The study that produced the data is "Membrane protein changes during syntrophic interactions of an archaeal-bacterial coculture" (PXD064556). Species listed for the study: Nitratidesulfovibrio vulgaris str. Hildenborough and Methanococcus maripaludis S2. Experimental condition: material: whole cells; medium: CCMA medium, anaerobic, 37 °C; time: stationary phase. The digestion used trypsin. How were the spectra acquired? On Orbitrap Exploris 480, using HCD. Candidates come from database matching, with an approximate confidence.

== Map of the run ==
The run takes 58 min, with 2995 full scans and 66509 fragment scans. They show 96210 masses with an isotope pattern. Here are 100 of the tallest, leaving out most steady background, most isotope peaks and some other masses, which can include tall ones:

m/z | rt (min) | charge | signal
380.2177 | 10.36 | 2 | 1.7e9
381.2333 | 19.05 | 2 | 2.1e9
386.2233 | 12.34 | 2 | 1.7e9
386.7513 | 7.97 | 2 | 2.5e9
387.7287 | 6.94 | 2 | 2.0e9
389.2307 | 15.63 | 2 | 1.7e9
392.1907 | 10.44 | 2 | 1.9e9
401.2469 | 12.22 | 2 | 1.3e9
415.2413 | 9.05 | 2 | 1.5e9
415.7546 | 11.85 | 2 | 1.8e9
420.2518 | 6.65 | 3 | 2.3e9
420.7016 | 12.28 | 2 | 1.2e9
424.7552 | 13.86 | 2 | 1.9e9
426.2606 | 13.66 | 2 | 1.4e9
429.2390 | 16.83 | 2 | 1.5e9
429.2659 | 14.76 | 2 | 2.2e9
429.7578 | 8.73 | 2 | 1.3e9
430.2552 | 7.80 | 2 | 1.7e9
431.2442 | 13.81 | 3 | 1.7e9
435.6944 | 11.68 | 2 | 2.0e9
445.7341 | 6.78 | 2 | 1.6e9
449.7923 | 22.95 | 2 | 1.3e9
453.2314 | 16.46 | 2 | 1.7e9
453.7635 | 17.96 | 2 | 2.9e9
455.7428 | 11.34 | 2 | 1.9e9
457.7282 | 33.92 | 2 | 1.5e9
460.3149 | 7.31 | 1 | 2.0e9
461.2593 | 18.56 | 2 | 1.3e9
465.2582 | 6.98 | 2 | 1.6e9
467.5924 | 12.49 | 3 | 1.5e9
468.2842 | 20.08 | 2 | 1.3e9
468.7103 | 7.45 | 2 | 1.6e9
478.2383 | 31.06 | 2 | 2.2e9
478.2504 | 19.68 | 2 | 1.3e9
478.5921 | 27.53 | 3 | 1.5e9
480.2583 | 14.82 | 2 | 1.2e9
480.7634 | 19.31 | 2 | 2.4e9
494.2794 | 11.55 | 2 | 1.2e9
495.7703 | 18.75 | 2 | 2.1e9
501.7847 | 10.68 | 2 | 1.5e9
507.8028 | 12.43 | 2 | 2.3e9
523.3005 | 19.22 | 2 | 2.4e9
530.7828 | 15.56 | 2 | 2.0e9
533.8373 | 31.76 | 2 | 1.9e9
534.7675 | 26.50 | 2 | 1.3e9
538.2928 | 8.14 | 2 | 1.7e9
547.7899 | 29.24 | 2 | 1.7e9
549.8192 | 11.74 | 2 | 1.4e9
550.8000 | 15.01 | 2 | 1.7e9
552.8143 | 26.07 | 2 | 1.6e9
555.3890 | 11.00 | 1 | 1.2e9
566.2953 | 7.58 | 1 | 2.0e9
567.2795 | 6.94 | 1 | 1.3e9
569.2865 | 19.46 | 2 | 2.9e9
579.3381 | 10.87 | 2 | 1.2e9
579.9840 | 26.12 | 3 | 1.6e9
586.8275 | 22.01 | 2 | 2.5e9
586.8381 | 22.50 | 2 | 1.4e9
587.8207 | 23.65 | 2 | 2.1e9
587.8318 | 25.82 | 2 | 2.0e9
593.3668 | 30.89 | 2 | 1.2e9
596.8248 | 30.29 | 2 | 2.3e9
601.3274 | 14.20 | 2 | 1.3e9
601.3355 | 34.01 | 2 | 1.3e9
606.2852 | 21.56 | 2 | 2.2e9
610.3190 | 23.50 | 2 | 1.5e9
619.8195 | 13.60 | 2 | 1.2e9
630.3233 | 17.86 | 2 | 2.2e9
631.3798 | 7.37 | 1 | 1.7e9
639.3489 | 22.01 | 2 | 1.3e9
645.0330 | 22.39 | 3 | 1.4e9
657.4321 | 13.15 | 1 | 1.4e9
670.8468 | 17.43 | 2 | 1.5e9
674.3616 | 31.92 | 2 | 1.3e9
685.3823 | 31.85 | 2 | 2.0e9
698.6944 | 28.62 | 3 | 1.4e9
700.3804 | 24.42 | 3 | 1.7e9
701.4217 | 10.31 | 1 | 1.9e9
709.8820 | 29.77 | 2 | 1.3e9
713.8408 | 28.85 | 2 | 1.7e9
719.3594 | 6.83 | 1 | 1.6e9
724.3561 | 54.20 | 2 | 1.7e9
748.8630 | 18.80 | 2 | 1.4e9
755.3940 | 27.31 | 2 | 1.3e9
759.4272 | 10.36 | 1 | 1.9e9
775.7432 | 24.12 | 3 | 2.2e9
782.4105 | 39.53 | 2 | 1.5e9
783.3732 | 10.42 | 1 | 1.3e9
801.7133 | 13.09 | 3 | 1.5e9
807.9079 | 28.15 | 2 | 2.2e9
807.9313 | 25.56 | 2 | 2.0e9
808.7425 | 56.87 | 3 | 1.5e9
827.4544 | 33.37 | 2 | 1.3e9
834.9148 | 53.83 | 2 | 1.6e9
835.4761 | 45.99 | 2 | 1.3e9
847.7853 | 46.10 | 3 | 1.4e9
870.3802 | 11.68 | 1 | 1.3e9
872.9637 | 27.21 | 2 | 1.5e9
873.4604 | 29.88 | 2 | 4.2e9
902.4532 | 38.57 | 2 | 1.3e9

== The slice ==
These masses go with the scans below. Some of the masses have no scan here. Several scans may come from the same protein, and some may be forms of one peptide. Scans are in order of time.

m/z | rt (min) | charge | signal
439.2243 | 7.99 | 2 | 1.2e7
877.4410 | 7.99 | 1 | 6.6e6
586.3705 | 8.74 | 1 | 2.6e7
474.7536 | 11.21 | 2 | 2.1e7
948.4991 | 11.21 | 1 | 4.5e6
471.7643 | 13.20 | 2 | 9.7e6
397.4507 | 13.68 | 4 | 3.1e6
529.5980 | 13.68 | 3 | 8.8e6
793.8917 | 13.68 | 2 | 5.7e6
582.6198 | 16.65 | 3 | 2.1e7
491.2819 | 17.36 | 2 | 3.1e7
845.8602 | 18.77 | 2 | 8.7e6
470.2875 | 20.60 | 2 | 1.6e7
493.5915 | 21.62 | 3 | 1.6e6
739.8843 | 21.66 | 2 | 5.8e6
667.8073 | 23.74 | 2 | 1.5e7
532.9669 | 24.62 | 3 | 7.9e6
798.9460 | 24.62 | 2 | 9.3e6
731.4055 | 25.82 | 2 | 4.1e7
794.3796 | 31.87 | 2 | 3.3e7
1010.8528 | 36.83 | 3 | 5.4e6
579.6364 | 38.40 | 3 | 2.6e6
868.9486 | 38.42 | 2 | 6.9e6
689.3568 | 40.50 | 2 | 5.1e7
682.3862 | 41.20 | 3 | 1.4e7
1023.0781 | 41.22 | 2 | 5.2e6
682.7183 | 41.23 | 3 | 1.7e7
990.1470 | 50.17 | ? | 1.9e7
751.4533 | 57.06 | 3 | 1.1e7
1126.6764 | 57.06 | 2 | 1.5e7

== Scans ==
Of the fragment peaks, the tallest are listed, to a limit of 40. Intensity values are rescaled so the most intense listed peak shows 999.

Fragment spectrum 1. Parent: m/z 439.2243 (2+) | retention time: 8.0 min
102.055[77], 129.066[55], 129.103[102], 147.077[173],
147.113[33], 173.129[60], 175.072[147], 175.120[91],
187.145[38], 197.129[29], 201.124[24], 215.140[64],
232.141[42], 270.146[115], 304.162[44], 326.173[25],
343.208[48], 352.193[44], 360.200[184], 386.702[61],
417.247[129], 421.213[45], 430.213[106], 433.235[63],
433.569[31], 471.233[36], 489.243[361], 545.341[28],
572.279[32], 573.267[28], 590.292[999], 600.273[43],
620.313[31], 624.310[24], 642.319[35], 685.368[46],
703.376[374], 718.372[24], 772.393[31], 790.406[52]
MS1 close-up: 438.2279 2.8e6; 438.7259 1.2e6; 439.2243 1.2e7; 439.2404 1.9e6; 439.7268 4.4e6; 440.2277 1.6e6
Best match: SSLTEQGR - 99%
Protein: histidine kinase (DVU_0755, Q72E24, Nitratidesulfovibrio vulgaris)
Ion assignments: 175.12 y1 +R; 232.14 y2 +G; 360.20 y3 +Q; 489.24 y4 +E; 590.29 y5 +T; 703.38 y6 +L; 352.19 y6²⁺; 790.41 y7 +S; 175.07 b2 +SS; 471.23 y4-H2O; 572.28 y5-H2O; 573.27 y5-NH3; 685.37 y6-H2O; 772.39 y7-H2O; 386.70 y7-H2O²⁺; 270.15 b3-H2O; 147.08 a2; 173.13 internal SL-CO; 187.15 internal LT-CO; 197.13 internal LT-H2O; 201.12 internal SL; 215.14 internal LT; 102.06 E immonium

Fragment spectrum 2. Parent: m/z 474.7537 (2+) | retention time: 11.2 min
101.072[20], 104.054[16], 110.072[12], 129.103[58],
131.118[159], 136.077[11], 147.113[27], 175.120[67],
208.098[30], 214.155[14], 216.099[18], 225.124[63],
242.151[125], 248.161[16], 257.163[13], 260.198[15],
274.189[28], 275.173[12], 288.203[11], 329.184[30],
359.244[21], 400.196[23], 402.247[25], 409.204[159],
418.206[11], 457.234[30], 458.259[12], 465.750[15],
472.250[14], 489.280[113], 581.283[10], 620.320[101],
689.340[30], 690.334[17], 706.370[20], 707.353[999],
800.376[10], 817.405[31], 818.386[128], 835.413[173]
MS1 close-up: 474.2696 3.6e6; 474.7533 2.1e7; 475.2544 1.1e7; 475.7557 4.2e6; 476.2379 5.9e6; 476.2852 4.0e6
Best match: IQSMSQVR - 99%
Protein: histidine kinase (DVU_0755, Q72E24, Nitratidesulfovibrio vulgaris)
Ion assignments: 175.12 y1 +R; 274.19 y2 +V; 402.25 y3 +Q; 489.28 y4 +S; 620.32 y5 +M; 707.35 y6 +S; 835.41 y7 +Q; 418.21 y7²⁺; 242.15 b2 +IQ; 329.18 b3 +S; 257.16 y2-NH3; 472.25 y4-NH3; 689.34 y6-H2O; 690.33 y6-NH3; 817.41 y7-H2O; 818.39 y7-NH3; 409.20 y7-H2O²⁺; 225.12 b2-NH3; 214.16 a2; 465.75 p-H2O²⁺; 216.10 internal QS; 101.07 Q immonium; 104.05 M immonium

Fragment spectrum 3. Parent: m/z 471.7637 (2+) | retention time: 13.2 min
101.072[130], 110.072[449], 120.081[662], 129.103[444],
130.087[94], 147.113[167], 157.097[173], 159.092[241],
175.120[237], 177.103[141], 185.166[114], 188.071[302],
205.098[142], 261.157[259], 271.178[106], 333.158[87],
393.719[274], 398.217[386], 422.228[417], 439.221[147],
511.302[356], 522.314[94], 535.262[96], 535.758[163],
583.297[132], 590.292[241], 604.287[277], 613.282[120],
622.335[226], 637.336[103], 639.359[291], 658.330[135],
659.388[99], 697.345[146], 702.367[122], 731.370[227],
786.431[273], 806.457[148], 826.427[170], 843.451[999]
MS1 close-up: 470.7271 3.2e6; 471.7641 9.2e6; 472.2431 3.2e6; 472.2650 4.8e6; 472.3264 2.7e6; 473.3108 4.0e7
Best match: VGFQLHNK - 99%
Protein: histidine kinase (DVU_0755, Q72E24, Nitratidesulfovibrio vulgaris)
Ion assignments: 147.11 y1 +K; 261.16 y2 +N; 398.22 y3 +H; 511.30 y4 +L; 639.36 y5 +Q; 786.43 y6 +F; 393.72 y6²⁺; 843.45 y7 +G; 422.23 y7²⁺; 157.10 b2 +VG; 130.09 y1-NH3; 622.34 y5-NH3; 826.43 y7-NH3; 129.10 a2; 177.10 internal GF-CO; 205.10 internal GF; 333.16 internal GFQ; 101.07 Q immonium; 110.07 H immonium; 120.08 F immonium

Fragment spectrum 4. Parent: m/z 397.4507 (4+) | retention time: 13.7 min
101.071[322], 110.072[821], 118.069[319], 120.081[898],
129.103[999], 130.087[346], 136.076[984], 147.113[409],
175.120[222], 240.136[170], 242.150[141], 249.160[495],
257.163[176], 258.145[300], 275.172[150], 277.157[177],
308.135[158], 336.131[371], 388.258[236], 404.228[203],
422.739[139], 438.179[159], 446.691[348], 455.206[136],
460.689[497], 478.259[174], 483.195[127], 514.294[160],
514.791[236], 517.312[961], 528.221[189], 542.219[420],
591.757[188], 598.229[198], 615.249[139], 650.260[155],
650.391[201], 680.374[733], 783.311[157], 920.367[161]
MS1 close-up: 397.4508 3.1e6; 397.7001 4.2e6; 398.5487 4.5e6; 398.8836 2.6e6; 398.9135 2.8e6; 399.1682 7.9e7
Best match: QSHFDQGHYVLQK - 99%
Protein: histidine kinase (DVU_0755, Q72E24, Nitratidesulfovibrio vulgaris)
Ion assignments: 147.11 y1 +K; 275.17 y2 +Q; 388.26 y3 +L; 650.39 y5 +YV; 422.74 y7²⁺ +GH; 615.25 b5; 308.14 b5²⁺; 129.10 y1-H2O; 130.09 y1-NH3; 257.16 y2-H2O; 258.15 y2-NH3; 478.26 y8-NH3²⁺; 336.13 b3-NH3; 483.20 b4-NH3; 598.23 b5-NH3; 783.31 b7-NH3; 920.37 b8-NH3; 460.69 b8-NH3²⁺; 542.22 b9-NH3²⁺; 591.76 b10-NH3²⁺; 101.07 a1; 242.15 internal LQ; 438.18 internal DQGH; 528.22 internal HFDQ; 110.07 H immonium; 120.08 F immonium; 136.08 Y immonium

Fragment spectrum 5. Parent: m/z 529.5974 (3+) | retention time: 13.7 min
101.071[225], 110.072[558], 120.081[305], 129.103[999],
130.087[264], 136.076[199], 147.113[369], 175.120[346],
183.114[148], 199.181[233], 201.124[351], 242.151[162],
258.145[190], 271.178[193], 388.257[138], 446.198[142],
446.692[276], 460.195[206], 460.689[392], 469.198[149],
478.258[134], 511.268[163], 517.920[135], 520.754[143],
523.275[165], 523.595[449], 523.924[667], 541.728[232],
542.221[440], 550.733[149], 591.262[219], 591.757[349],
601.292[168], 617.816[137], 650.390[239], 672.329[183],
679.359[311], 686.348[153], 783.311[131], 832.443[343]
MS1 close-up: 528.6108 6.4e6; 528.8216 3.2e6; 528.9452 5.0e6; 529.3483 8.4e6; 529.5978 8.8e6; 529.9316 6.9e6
Same neutral mass as scan 4, at another charge and at about the same time. Shared peaks include scan 4's y1, y3 and y5.
Best match: QSHFDQGHYVLQK - 99%
Protein: histidine kinase (DVU_0755, Q72E24, Nitratidesulfovibrio vulgaris)
Ion assignments: 147.11 y1 +K; 388.26 y3 +LQ; 650.39 y5 +YV; 617.82 y10²⁺; 686.35 y11²⁺ +H; 469.20 b8²⁺; 550.73 b9²⁺ +Y; 129.10 y1-H2O; 130.09 y1-NH3; 258.15 y2-NH3; 478.26 y8-NH3²⁺; 783.31 b7-NH3; 460.20 b8-H2O²⁺; 460.69 b8-NH3²⁺; 541.73 b9-H2O²⁺; 542.22 b9-NH3²⁺; 591.26 b10-H2O²⁺; 591.76 b10-NH3²⁺; 101.07 a1; 523.60 p-H2O³⁺; 523.92 p-NH3³⁺; 242.15 internal LQ; 110.07 H immonium; 120.08 F immonium; 136.08 Y immonium

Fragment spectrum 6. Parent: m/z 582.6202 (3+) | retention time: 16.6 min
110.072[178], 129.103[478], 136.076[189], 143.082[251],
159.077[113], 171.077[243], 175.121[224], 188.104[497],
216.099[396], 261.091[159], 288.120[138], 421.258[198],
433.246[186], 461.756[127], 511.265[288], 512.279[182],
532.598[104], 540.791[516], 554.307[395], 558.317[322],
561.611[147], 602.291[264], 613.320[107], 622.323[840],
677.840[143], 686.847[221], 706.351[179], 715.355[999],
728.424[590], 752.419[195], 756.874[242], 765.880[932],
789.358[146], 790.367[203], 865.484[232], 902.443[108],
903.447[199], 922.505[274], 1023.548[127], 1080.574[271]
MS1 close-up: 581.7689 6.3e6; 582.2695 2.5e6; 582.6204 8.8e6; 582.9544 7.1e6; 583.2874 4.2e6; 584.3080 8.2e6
Best match: NTTGEYGTGHGLHFVR - 99%
Protein: histidine kinase (DVU_0755, Q72E24, Nitratidesulfovibrio vulgaris)
Ion assignments: 175.12 y1 +R; 421.26 y3 +FV; 558.32 y4 +H; 728.42 y6 +GL; 865.48 y7 +H; 433.25 y7²⁺; 922.51 y8 +G; 461.76 y8²⁺; 1023.55 y9 +T; 512.28 y9²⁺; 1080.57 y10 +G; 540.79 y10²⁺; 622.32 y11²⁺ +Y; 686.85 y12²⁺ +E; 715.36 y13²⁺ +G; 765.88 y14²⁺ +T; 216.10 b2 +NT; 613.32 y11-H2O²⁺; 677.84 y12-H2O²⁺; 706.35 y13-H2O²⁺; 756.87 y14-H2O²⁺; 188.10 a2; 159.08 internal TG; 288.12 internal TGE; 110.07 H immonium; 136.08 Y immonium

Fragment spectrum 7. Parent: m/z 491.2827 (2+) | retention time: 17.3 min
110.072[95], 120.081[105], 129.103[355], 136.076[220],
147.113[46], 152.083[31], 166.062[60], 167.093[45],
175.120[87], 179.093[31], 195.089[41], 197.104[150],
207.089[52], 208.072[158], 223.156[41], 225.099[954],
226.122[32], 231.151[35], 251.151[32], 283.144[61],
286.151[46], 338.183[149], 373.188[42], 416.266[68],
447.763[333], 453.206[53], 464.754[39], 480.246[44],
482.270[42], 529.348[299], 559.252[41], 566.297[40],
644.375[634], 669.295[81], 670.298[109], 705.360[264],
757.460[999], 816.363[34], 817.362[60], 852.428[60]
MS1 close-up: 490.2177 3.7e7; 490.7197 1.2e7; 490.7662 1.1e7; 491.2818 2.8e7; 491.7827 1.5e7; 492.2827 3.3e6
Best match: SHIDLLQR - 99%
Protein: histidine kinase (DVU_0755, Q72E24, Nitratidesulfovibrio vulgaris)
Ion assignments: 175.12 y1 +R; 416.27 y3 +LQ; 529.35 y4 +L; 644.38 y5 +D; 757.46 y6 +I; 447.76 y7²⁺ +H; 225.10 b2 +SH; 338.18 b3 +I; 453.21 b4 +D; 566.30 b5 +L; 286.15 y2-NH3; 207.09 b2-H2O; 197.10 a2; 482.27 p-H2O²⁺; 223.16 internal HI-CO; 251.15 internal HI; 110.07 H immonium

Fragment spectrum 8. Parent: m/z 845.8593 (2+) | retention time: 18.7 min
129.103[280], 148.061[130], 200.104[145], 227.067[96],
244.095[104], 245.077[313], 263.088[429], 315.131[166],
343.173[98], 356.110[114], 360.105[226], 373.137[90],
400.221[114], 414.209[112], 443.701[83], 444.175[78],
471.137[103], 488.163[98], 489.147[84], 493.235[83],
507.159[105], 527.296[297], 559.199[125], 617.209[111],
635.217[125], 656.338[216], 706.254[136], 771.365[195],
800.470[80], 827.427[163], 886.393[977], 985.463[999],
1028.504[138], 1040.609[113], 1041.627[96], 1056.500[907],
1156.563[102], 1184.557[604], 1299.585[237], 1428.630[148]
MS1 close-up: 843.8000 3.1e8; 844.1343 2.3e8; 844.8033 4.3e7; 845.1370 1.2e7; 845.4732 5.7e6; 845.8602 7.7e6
Best match: RADAIEDDVAQDEDE - 99%
Protein: HMGL-like domain protein (DVU_0398, Q72F17, Nitratidesulfovibrio vulgaris)
Ion assignments: 148.06 y1 +E; 263.09 y2 +D; 507.16 y4 +DE; 635.22 y5 +Q; 706.25 y6 +A; 343.17 b3 +RAD; 414.21 b4 +A; 527.30 b5 +I; 656.34 b6 +E; 771.37 b7 +D; 886.39 b8 +D; 443.70 b8²⁺; 985.46 b9 +V; 493.24 b9²⁺; 1056.50 b10 +A; 1184.56 b11 +Q; 1299.59 b12 +D; 1428.63 b13 +E; 245.08 y2-H2O; 489.15 y4-H2O; 617.21 y5-H2O; 1028.50 a10; 1156.56 a11; 200.10 internal AQ; 244.10 internal QD; 315.13 internal AQD; 360.11 internal EDD; 373.14 internal QDE; 444.18 internal AQDE; 488.16 internal QDED

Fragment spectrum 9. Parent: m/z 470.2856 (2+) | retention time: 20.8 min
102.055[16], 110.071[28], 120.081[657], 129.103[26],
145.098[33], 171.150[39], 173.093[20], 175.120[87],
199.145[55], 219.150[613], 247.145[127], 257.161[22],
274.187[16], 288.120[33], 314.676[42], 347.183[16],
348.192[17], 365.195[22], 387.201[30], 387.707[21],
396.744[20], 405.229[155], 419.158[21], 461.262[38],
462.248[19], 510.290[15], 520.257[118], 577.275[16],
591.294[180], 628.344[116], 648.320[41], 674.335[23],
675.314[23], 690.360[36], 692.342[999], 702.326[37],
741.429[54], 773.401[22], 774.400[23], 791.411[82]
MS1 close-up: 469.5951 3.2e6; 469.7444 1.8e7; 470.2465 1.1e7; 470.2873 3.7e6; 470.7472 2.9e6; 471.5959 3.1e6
Best match: VVLPQVER - 90%
Protein: histidine kinase (DVU_0755, Q72E24, Nitratidesulfovibrio vulgaris)
Ion assignments: 175.12 y1 +R; 628.34 y5; 314.68 y5²⁺; 741.43 y6 +L; 199.15 b2 +VV; 171.15 a2; 102.06 E immonium
Looks chimeric with: FVTADMVR, 2+, precursor 469.74. Ions: 247.15 b2; 274.19 y2; 348.19 b3; 405.23 y3; 520.26 y4; 591.29 y5; 692.34 y6; 791.41 y7

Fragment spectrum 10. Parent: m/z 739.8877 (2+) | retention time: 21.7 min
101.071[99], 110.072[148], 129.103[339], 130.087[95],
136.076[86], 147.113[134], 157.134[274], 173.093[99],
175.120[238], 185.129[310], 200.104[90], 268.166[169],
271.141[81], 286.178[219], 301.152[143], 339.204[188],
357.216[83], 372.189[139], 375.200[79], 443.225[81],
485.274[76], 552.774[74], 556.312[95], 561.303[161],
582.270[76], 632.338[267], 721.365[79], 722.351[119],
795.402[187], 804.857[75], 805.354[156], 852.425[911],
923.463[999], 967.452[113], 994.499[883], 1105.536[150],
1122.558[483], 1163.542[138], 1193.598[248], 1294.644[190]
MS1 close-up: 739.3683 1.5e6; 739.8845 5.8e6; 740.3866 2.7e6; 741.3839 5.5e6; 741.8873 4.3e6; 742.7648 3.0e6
Best match: AITAQAAGYASVAER - 99%
Protein: histidine kinase (DVU_0755, Q72E24, Nitratidesulfovibrio vulgaris)
Ion assignments: 175.12 y1 +R; 375.20 y3 +AE; 561.30 y5 +SV; 632.34 y6 +A; 795.40 y7 +Y; 852.43 y8 +G; 923.46 y9 +A; 994.50 y10 +A; 1122.56 y11 +Q; 1193.60 y12 +A; 1294.64 y13 +T; 185.13 b2 +AI; 286.18 b3 +T; 357.22 b4 +A; 485.27 b5 +Q; 556.31 b6 +A; 1105.54 y11-NH3; 552.77 y11-H2O²⁺; 268.17 b3-H2O; 339.20 b4-H2O; 157.13 a2; 173.09 internal TA; 200.10 internal AQ; 271.14 internal AQA; 301.15 internal TAQ; 372.19 internal TAQA; 101.07 Q immonium; 136.08 Y immonium

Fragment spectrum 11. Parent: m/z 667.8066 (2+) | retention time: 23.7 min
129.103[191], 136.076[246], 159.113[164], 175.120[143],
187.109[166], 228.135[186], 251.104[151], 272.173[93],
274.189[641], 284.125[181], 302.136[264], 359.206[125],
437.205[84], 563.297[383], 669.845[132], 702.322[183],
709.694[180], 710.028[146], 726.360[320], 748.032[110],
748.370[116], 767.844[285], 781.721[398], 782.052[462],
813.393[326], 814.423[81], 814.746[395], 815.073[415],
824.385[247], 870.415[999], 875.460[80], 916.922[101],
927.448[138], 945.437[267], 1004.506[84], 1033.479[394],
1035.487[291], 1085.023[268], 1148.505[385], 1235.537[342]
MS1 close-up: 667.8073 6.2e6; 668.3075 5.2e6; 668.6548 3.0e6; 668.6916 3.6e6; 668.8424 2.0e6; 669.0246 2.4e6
Best match: VSDYGSYGFSPR - 99%
Protein: histidine kinase (DVU_0755, Q72E24, Nitratidesulfovibrio vulgaris)
Ion assignments: 175.12 y1 +R; 272.17 y2 +P; 359.21 y3 +S; 563.30 y5 +GF; 726.36 y6 +Y; 813.39 y7 +S; 870.42 y8 +G; 1033.48 y9 +Y; 1148.51 y10 +D; 1235.54 y11 +S; 187.11 b2 +VS; 302.14 b3 +D; 284.13 b3-H2O; 159.11 a2; 251.10 internal SY; 136.08 Y immonium

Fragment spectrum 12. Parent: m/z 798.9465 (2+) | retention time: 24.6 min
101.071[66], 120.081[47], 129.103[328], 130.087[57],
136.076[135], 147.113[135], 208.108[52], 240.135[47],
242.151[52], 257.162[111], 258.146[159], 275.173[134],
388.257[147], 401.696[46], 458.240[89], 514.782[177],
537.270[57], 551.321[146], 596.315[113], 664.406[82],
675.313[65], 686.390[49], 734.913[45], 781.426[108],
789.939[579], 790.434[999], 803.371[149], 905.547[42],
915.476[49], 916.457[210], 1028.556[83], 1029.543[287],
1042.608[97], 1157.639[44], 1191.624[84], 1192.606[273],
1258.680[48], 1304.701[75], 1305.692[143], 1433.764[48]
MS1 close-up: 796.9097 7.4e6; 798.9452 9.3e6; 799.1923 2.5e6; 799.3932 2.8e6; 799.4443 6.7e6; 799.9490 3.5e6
Best match: QPLTDHQILYLQK - 99%
Protein: histidine kinase (DVU_0755, Q72E24, Nitratidesulfovibrio vulgaris)
Ion assignments: 147.11 y1 +K; 275.17 y2 +Q; 388.26 y3 +L; 551.32 y4 +Y; 664.41 y5 +L; 905.55 y7 +QI; 1042.61 y8 +H; 1157.64 y9 +D; 1258.68 y10 +T; 686.39 y11²⁺ +L; 734.91 y12²⁺ +P; 129.10 y1-H2O; 130.09 y1-NH3; 257.16 y2-H2O; 258.15 y2-NH3; 208.11 b2-H2O; 537.27 b5-H2O; 675.31 b6-NH3; 803.37 b7-NH3; 401.70 b7-H2O²⁺; 915.48 b8-H2O; 916.46 b8-NH3; 458.24 b8-H2O²⁺; 1028.56 b9-H2O; 1029.54 b9-NH3; 514.78 b9-H2O²⁺; 1191.62 b10-H2O; 1192.61 b10-NH3; 596.32 b10-H2O²⁺; 1304.70 b11-H2O; 1305.69 b11-NH3; 101.07 a1; 789.94 p-H2O²⁺; 790.43 p-NH3²⁺; 242.15 internal QI; 136.08 Y immonium

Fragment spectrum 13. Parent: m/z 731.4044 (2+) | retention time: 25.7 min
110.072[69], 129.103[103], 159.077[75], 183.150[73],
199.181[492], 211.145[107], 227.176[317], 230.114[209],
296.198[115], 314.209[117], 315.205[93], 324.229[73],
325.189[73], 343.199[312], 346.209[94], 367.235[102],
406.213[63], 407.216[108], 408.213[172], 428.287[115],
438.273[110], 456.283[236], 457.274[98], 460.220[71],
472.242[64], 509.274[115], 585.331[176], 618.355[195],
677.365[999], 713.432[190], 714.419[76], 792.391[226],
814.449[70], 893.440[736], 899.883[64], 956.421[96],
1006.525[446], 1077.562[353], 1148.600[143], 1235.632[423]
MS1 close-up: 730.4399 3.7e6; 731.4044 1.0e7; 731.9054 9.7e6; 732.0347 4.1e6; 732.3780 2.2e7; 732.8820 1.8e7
Best match: LLSAAITDPAYQAK - 99%
Protein: HMGL-like domain protein (DVU_0398, Q72F17, Nitratidesulfovibrio vulgaris)
Ion assignments: 346.21 y3 +QAK; 509.27 y4 +Y; 677.37 y6 +PA; 792.39 y7 +D; 893.44 y8 +T; 1006.53 y9 +I; 1077.56 y10 +A; 1148.60 y11 +A; 1235.63 y12 +S; 227.18 b2 +LL; 314.21 b3 +S; 456.28 b5 +AA; 129.10 y1-H2O; 296.20 b3-H2O; 367.24 b4-H2O; 438.27 b5-H2O; 199.18 a2; 428.29 a5; 159.08 internal SA; 230.11 internal SAA; 343.20 internal LSAA; 460.22 internal PAYQ

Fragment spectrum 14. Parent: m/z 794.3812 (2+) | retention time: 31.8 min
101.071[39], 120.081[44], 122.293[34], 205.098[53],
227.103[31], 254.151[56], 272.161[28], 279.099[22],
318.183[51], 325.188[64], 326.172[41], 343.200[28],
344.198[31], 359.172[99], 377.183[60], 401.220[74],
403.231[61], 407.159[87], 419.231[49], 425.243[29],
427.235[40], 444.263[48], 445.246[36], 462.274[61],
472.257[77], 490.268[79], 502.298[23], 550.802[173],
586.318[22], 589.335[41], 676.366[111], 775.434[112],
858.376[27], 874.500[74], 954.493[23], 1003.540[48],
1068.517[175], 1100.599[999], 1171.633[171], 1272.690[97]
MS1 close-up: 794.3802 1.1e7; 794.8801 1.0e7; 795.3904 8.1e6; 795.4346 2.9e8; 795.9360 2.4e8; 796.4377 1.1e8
Best match: YDQLPIGYDFSNR - 90%
Protein: HMGL-like domain protein (DVU_0398, Q72F17, Nitratidesulfovibrio vulgaris)
Ion assignments: 858.38 y7; 1068.52 y9 +PI; 279.10 b2 +YD; 407.16 b3 +Q; 359.17 y3-NH3; 101.07 Q immonium; 120.08 F immonium

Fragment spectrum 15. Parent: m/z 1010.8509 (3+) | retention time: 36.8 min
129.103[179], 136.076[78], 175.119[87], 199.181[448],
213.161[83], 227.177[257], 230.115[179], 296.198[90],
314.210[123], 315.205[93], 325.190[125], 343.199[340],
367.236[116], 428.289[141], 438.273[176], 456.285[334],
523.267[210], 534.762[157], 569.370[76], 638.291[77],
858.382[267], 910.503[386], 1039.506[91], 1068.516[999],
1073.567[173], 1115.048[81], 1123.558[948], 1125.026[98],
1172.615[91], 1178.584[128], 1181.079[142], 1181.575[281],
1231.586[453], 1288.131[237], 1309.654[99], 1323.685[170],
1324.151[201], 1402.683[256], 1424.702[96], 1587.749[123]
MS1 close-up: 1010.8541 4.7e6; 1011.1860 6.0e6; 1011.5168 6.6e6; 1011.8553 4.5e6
Compared with scan 13, the neutral mass is about 1568.74 Da heavier. The peaks in common include scan 13's b2, b3 and b5.
Best match: LLSAAITDPAYQAKYDQLPIGYDFSNR - 99%
Protein: HMGL-like domain protein (DVU_0398, Q72F17, Nitratidesulfovibrio vulgaris)
Ion assignments: 175.12 y1 +R; 523.27 y4 +FSN; 638.29 y5 +D; 858.38 y7 +GY; 1068.52 y9 +PI; 534.76 y9²⁺; 1309.65 y11 +QL; 1424.70 y12 +D; 1587.75 y13 +Y; 1039.51 y17²⁺; 1123.56 y19²⁺ +PA; 1181.08 y20²⁺ +D; 1231.59 y21²⁺ +T; 1288.13 y22²⁺ +I; 1402.68 y25²⁺ +SAA; 227.18 b2 +LL; 314.21 b3 +S; 456.29 b5 +AA; 569.37 b6 +I; 1115.05 y19-NH3²⁺; 296.20 b3-H2O; 367.24 b4-H2O; 438.27 b5-H2O; 199.18 a2; 428.29 a5; 230.12 internal SAA; 343.20 internal LSAA; 136.08 Y immonium; 1181.58 y20²⁺ iso1

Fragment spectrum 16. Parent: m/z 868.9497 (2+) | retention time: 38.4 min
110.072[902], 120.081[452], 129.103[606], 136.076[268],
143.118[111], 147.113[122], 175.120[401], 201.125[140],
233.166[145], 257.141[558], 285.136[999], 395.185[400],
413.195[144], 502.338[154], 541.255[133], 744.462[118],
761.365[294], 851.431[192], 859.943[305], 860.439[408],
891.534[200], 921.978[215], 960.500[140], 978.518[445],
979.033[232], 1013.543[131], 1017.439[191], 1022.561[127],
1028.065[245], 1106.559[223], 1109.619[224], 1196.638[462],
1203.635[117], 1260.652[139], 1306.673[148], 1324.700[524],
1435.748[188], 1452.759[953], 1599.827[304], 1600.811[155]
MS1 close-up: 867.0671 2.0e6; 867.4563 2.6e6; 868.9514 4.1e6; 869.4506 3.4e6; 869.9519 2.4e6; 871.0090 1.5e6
Best match: HFQQSSMFLETLLR - 99%
Protein: histidine kinase (DVU_0755, Q72E24, Nitratidesulfovibrio vulgaris)
Ion assignments: 175.12 y1 +R; 502.34 y4 +TLL; 744.46 y6 +LE; 891.53 y7 +F; 1196.64 y10 +SSM; 1324.70 y11 +Q; 1452.76 y12 +Q; 1599.83 y13 +F; 285.14 b2 +HF; 413.20 b3 +Q; 541.26 b4 +Q; 395.19 b3-H2O; 257.14 a2; 859.94 p-H2O²⁺; 860.44 p-NH3²⁺; 110.07 H immonium; 120.08 F immonium

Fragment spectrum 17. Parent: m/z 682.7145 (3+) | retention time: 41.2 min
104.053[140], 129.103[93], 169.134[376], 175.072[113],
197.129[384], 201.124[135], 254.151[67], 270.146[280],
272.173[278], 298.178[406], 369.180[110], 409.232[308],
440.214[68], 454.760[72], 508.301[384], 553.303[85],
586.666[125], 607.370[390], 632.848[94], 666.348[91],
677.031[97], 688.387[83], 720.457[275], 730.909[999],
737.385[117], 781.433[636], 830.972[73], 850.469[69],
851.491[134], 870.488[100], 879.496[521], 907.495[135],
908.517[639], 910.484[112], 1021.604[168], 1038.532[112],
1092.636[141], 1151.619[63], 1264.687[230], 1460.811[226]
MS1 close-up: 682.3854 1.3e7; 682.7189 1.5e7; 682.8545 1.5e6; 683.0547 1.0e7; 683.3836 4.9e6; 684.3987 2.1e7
Best match: SSLPVTPVGDALGMLVVHPR as its M+1 isotope - 99%
Protein: histidine kinase (DVU_0755, Q72E24, Nitratidesulfovibrio vulgaris)
Ion assignments: 272.17 y2 +PR; 409.23 y3 +H; 508.30 y4 +V; 607.37 y5 +V; 720.46 y6 +L; 851.49 y7 +M; 908.52 y8 +G; 454.76 y8²⁺; 1021.60 y9 +L; 1092.64 y10 +A; 1264.69 y12 +GD; 632.85 y12²⁺; 1460.81 y14 +PV; 730.91 y14²⁺; 830.97 y16²⁺ +VT; 879.50 y17²⁺ +P; 586.67 y17³⁺; 175.07 b2 +SS; 870.49 y17-H2O²⁺; 270.15 b3-H2O; 169.13 internal PV-CO; 197.13 internal PV; 201.12 internal SL; 254.15 internal PVG; 298.18 internal SLP; 369.18 internal PVGD; 440.21 internal PVGDA; 553.30 internal PVGDAL; 104.05 M immonium

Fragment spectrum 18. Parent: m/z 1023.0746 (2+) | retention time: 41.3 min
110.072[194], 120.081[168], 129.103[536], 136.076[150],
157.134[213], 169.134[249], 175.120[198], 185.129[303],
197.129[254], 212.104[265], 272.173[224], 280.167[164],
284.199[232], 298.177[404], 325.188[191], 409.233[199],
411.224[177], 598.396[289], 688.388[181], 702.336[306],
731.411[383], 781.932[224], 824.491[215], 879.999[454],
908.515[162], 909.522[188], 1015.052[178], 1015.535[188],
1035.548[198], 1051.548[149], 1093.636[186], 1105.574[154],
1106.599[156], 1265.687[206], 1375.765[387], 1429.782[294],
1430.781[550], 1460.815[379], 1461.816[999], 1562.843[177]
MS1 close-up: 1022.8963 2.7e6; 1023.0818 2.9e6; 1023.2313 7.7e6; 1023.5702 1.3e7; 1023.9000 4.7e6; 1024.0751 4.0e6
Best match: SSLPVTPVGDALGMLVVHPR - 90%
Protein: histidine kinase (DVU_0755, Q72E24, Nitratidesulfovibrio vulgaris)
Ion assignments: 175.12 y1 +R; 272.17 y2 +P; 409.23 y3 +H; 908.52 y8; 1460.82 y14; 110.07 H immonium

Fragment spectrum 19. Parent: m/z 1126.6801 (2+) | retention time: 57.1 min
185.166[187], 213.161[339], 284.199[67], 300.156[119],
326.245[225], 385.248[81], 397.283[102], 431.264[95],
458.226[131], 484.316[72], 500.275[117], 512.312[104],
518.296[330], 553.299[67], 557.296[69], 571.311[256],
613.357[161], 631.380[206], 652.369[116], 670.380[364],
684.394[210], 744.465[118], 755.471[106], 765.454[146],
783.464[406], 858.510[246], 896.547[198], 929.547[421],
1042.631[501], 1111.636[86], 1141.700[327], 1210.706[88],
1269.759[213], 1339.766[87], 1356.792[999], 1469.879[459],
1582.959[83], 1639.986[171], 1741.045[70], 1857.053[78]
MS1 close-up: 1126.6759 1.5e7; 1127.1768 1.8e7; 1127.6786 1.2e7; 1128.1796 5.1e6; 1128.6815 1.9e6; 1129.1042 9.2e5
Best match: LVLADTGLISQVIANLLSNAVK - 90%
Protein: histidine kinase (DVU_0755, Q72E24, Nitratidesulfovibrio vulgaris)
Ion assignments: 431.26 y4; 518.30 y5 +S; 631.38 y6 +L; 744.47 y7 +L; 858.51 y8 +N; 929.55 y9 +A; 1042.63 y10 +I; 1141.70 y11 +V; 1269.76 y12 +Q; 1356.79 y13 +S; 1469.88 y14 +I; 1582.96 y15 +L; 1639.99 y16 +G; 1741.05 y17 +T; 213.16 b2 +LV; 326.25 b3 +L; 397.28 b4 +A; 512.31 b5 +D; 613.36 b6 +T; 670.38 b7 +G; 783.46 b8 +L; 896.55 b9 +I; 1111.64 b11 +SQ; 1210.71 b12 +V; 1339.77 y13-NH3; 652.37 b7-H2O; 765.45 b8-H2O; 185.17 a2; 484.32 a5; 755.47 a8; 284.20 internal VLA; 300.16 internal LAD; 385.25 internal TGLI

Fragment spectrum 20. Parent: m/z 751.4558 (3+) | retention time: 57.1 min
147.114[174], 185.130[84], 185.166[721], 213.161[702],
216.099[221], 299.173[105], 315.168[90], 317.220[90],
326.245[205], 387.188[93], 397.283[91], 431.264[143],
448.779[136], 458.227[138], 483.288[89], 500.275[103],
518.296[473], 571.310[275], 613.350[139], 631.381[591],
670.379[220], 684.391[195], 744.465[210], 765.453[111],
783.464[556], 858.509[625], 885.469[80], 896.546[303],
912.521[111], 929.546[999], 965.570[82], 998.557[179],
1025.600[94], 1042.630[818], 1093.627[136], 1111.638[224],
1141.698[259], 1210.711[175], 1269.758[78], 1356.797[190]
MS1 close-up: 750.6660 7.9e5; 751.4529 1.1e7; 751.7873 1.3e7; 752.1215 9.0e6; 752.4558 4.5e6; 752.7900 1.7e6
Same neutral mass as scan 19, at another charge and at about the same time. Shared peaks include that scan's y6, y7, y8, y9, y10, y11, y12 and y13.
Best match: LVLADTGLISQVIANLLSNAVK - 90%
Protein: histidine kinase (DVU_0755, Q72E24, Nitratidesulfovibrio vulgaris)
Ion assignments: 147.11 y1 +K; 317.22 y3 +AV; 431.26 y4 +N; 518.30 y5 +S; 631.38 y6 +L; 744.47 y7 +L; 858.51 y8 +N; 929.55 y9 +A; 1042.63 y10 +I; 1141.70 y11 +V; 1269.76 y12 +Q; 1356.80 y13 +S; 213.16 b2 +LV; 326.25 b3 +L; 397.28 b4 +A; 670.38 b7 +DTG; 783.46 b8 +L; 896.55 b9 +I; 1111.64 b11 +SQ; 1210.71 b12 +V; 912.52 y9-NH3; 1025.60 y10-NH3; 765.45 b8-H2O; 965.57 b10-H2O; 1093.63 b11-H2O; 185.17 a2; 185.13 internal LA; 216.10 internal SQ; 299.17 internal IAN; 315.17 internal SQV; 387.19 internal DTGL

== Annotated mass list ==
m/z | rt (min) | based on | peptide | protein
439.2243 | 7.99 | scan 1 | SSLTEQGR | histidine kinase (Q72E24)
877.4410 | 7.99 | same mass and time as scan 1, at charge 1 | SSLTEQGR | histidine kinase (Q72E24)
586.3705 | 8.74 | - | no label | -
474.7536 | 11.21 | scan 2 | IQSMSQVR | histidine kinase (Q72E24)
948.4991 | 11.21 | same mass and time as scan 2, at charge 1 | IQSMSQVR | histidine kinase (Q72E24)
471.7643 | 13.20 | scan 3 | VGFQLHNK | histidine kinase (Q72E24)
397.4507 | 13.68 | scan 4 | QSHFDQGHYVLQK | histidine kinase (Q72E24)
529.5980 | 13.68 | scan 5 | QSHFDQGHYVLQK | histidine kinase (Q72E24)
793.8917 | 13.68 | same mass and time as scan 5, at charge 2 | QSHFDQGHYVLQK | histidine kinase (Q72E24)
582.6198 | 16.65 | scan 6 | NTTGEYGTGHGLHFVR | histidine kinase (Q72E24)
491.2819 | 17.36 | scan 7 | SHIDLLQR | histidine kinase (Q72E24)
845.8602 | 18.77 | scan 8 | RADAIEDDVAQDEDE | HMGL-like domain protein (Q72F17)
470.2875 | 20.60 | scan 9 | VVLPQVER | histidine kinase (Q72E24)
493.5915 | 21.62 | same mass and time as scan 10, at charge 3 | AITAQAAGYASVAER | histidine kinase (Q72E24)
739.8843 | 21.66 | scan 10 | AITAQAAGYASVAER | histidine kinase (Q72E24)
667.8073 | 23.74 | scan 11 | VSDYGSYGFSPR | histidine kinase (Q72E24)
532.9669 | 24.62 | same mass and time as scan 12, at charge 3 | QPLTDHQILYLQK | histidine kinase (Q72E24)
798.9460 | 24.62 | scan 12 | QPLTDHQILYLQK | histidine kinase (Q72E24)
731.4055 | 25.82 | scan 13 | LLSAAITDPAYQAK | HMGL-like domain protein (Q72F17)
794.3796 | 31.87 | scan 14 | YDQLPIGYDFSNR | HMGL-like domain protein (Q72F17)
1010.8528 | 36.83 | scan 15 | LLSAAITDPAYQAKYDQLPIGYDFSNR | HMGL-like domain protein (Q72F17)
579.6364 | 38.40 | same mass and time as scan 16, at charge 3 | HFQQSSMFLETLLR | histidine kinase (Q72E24)
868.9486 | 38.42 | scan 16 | HFQQSSMFLETLLR | histidine kinase (Q72E24)
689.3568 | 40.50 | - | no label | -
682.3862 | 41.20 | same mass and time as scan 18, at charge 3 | SSLPVTPVGDALGMLVVHPR | histidine kinase (Q72E24)
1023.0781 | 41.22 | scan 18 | SSLPVTPVGDALGMLVVHPR | histidine kinase (Q72E24)
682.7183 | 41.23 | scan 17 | SSLPVTPVGDALGMLVVHPR as its M+1 isotope | histidine kinase (Q72E24)
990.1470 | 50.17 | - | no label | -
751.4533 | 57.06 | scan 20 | LVLADTGLISQVIANLLSNAVK | histidine kinase (Q72E24)
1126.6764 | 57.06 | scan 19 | LVLADTGLISQVIANLLSNAVK | histidine kinase (Q72E24)

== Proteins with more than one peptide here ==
- Scans 1, 2, 3, 4, 5, 6, 7, 9, 10, 11, 12, 16, 17, 18, 19 and 20: 13 peptides of histidine kinase (DVU_0755, Q72E24, Nitratidesulfovibrio vulgaris). These scans cover residues 2-24, 29-40, 131-163, 168-175, 217-224, 262-304, 328-349 and 408-423 of its 455 residues.
- Scans 8, 13, 14 and 15: 4 peptides of HMGL-like domain protein (DVU_0398, Q72F17, Nitratidesulfovibrio vulgaris). These scans cover residues 511-537 and 594-608 of its 608 residues.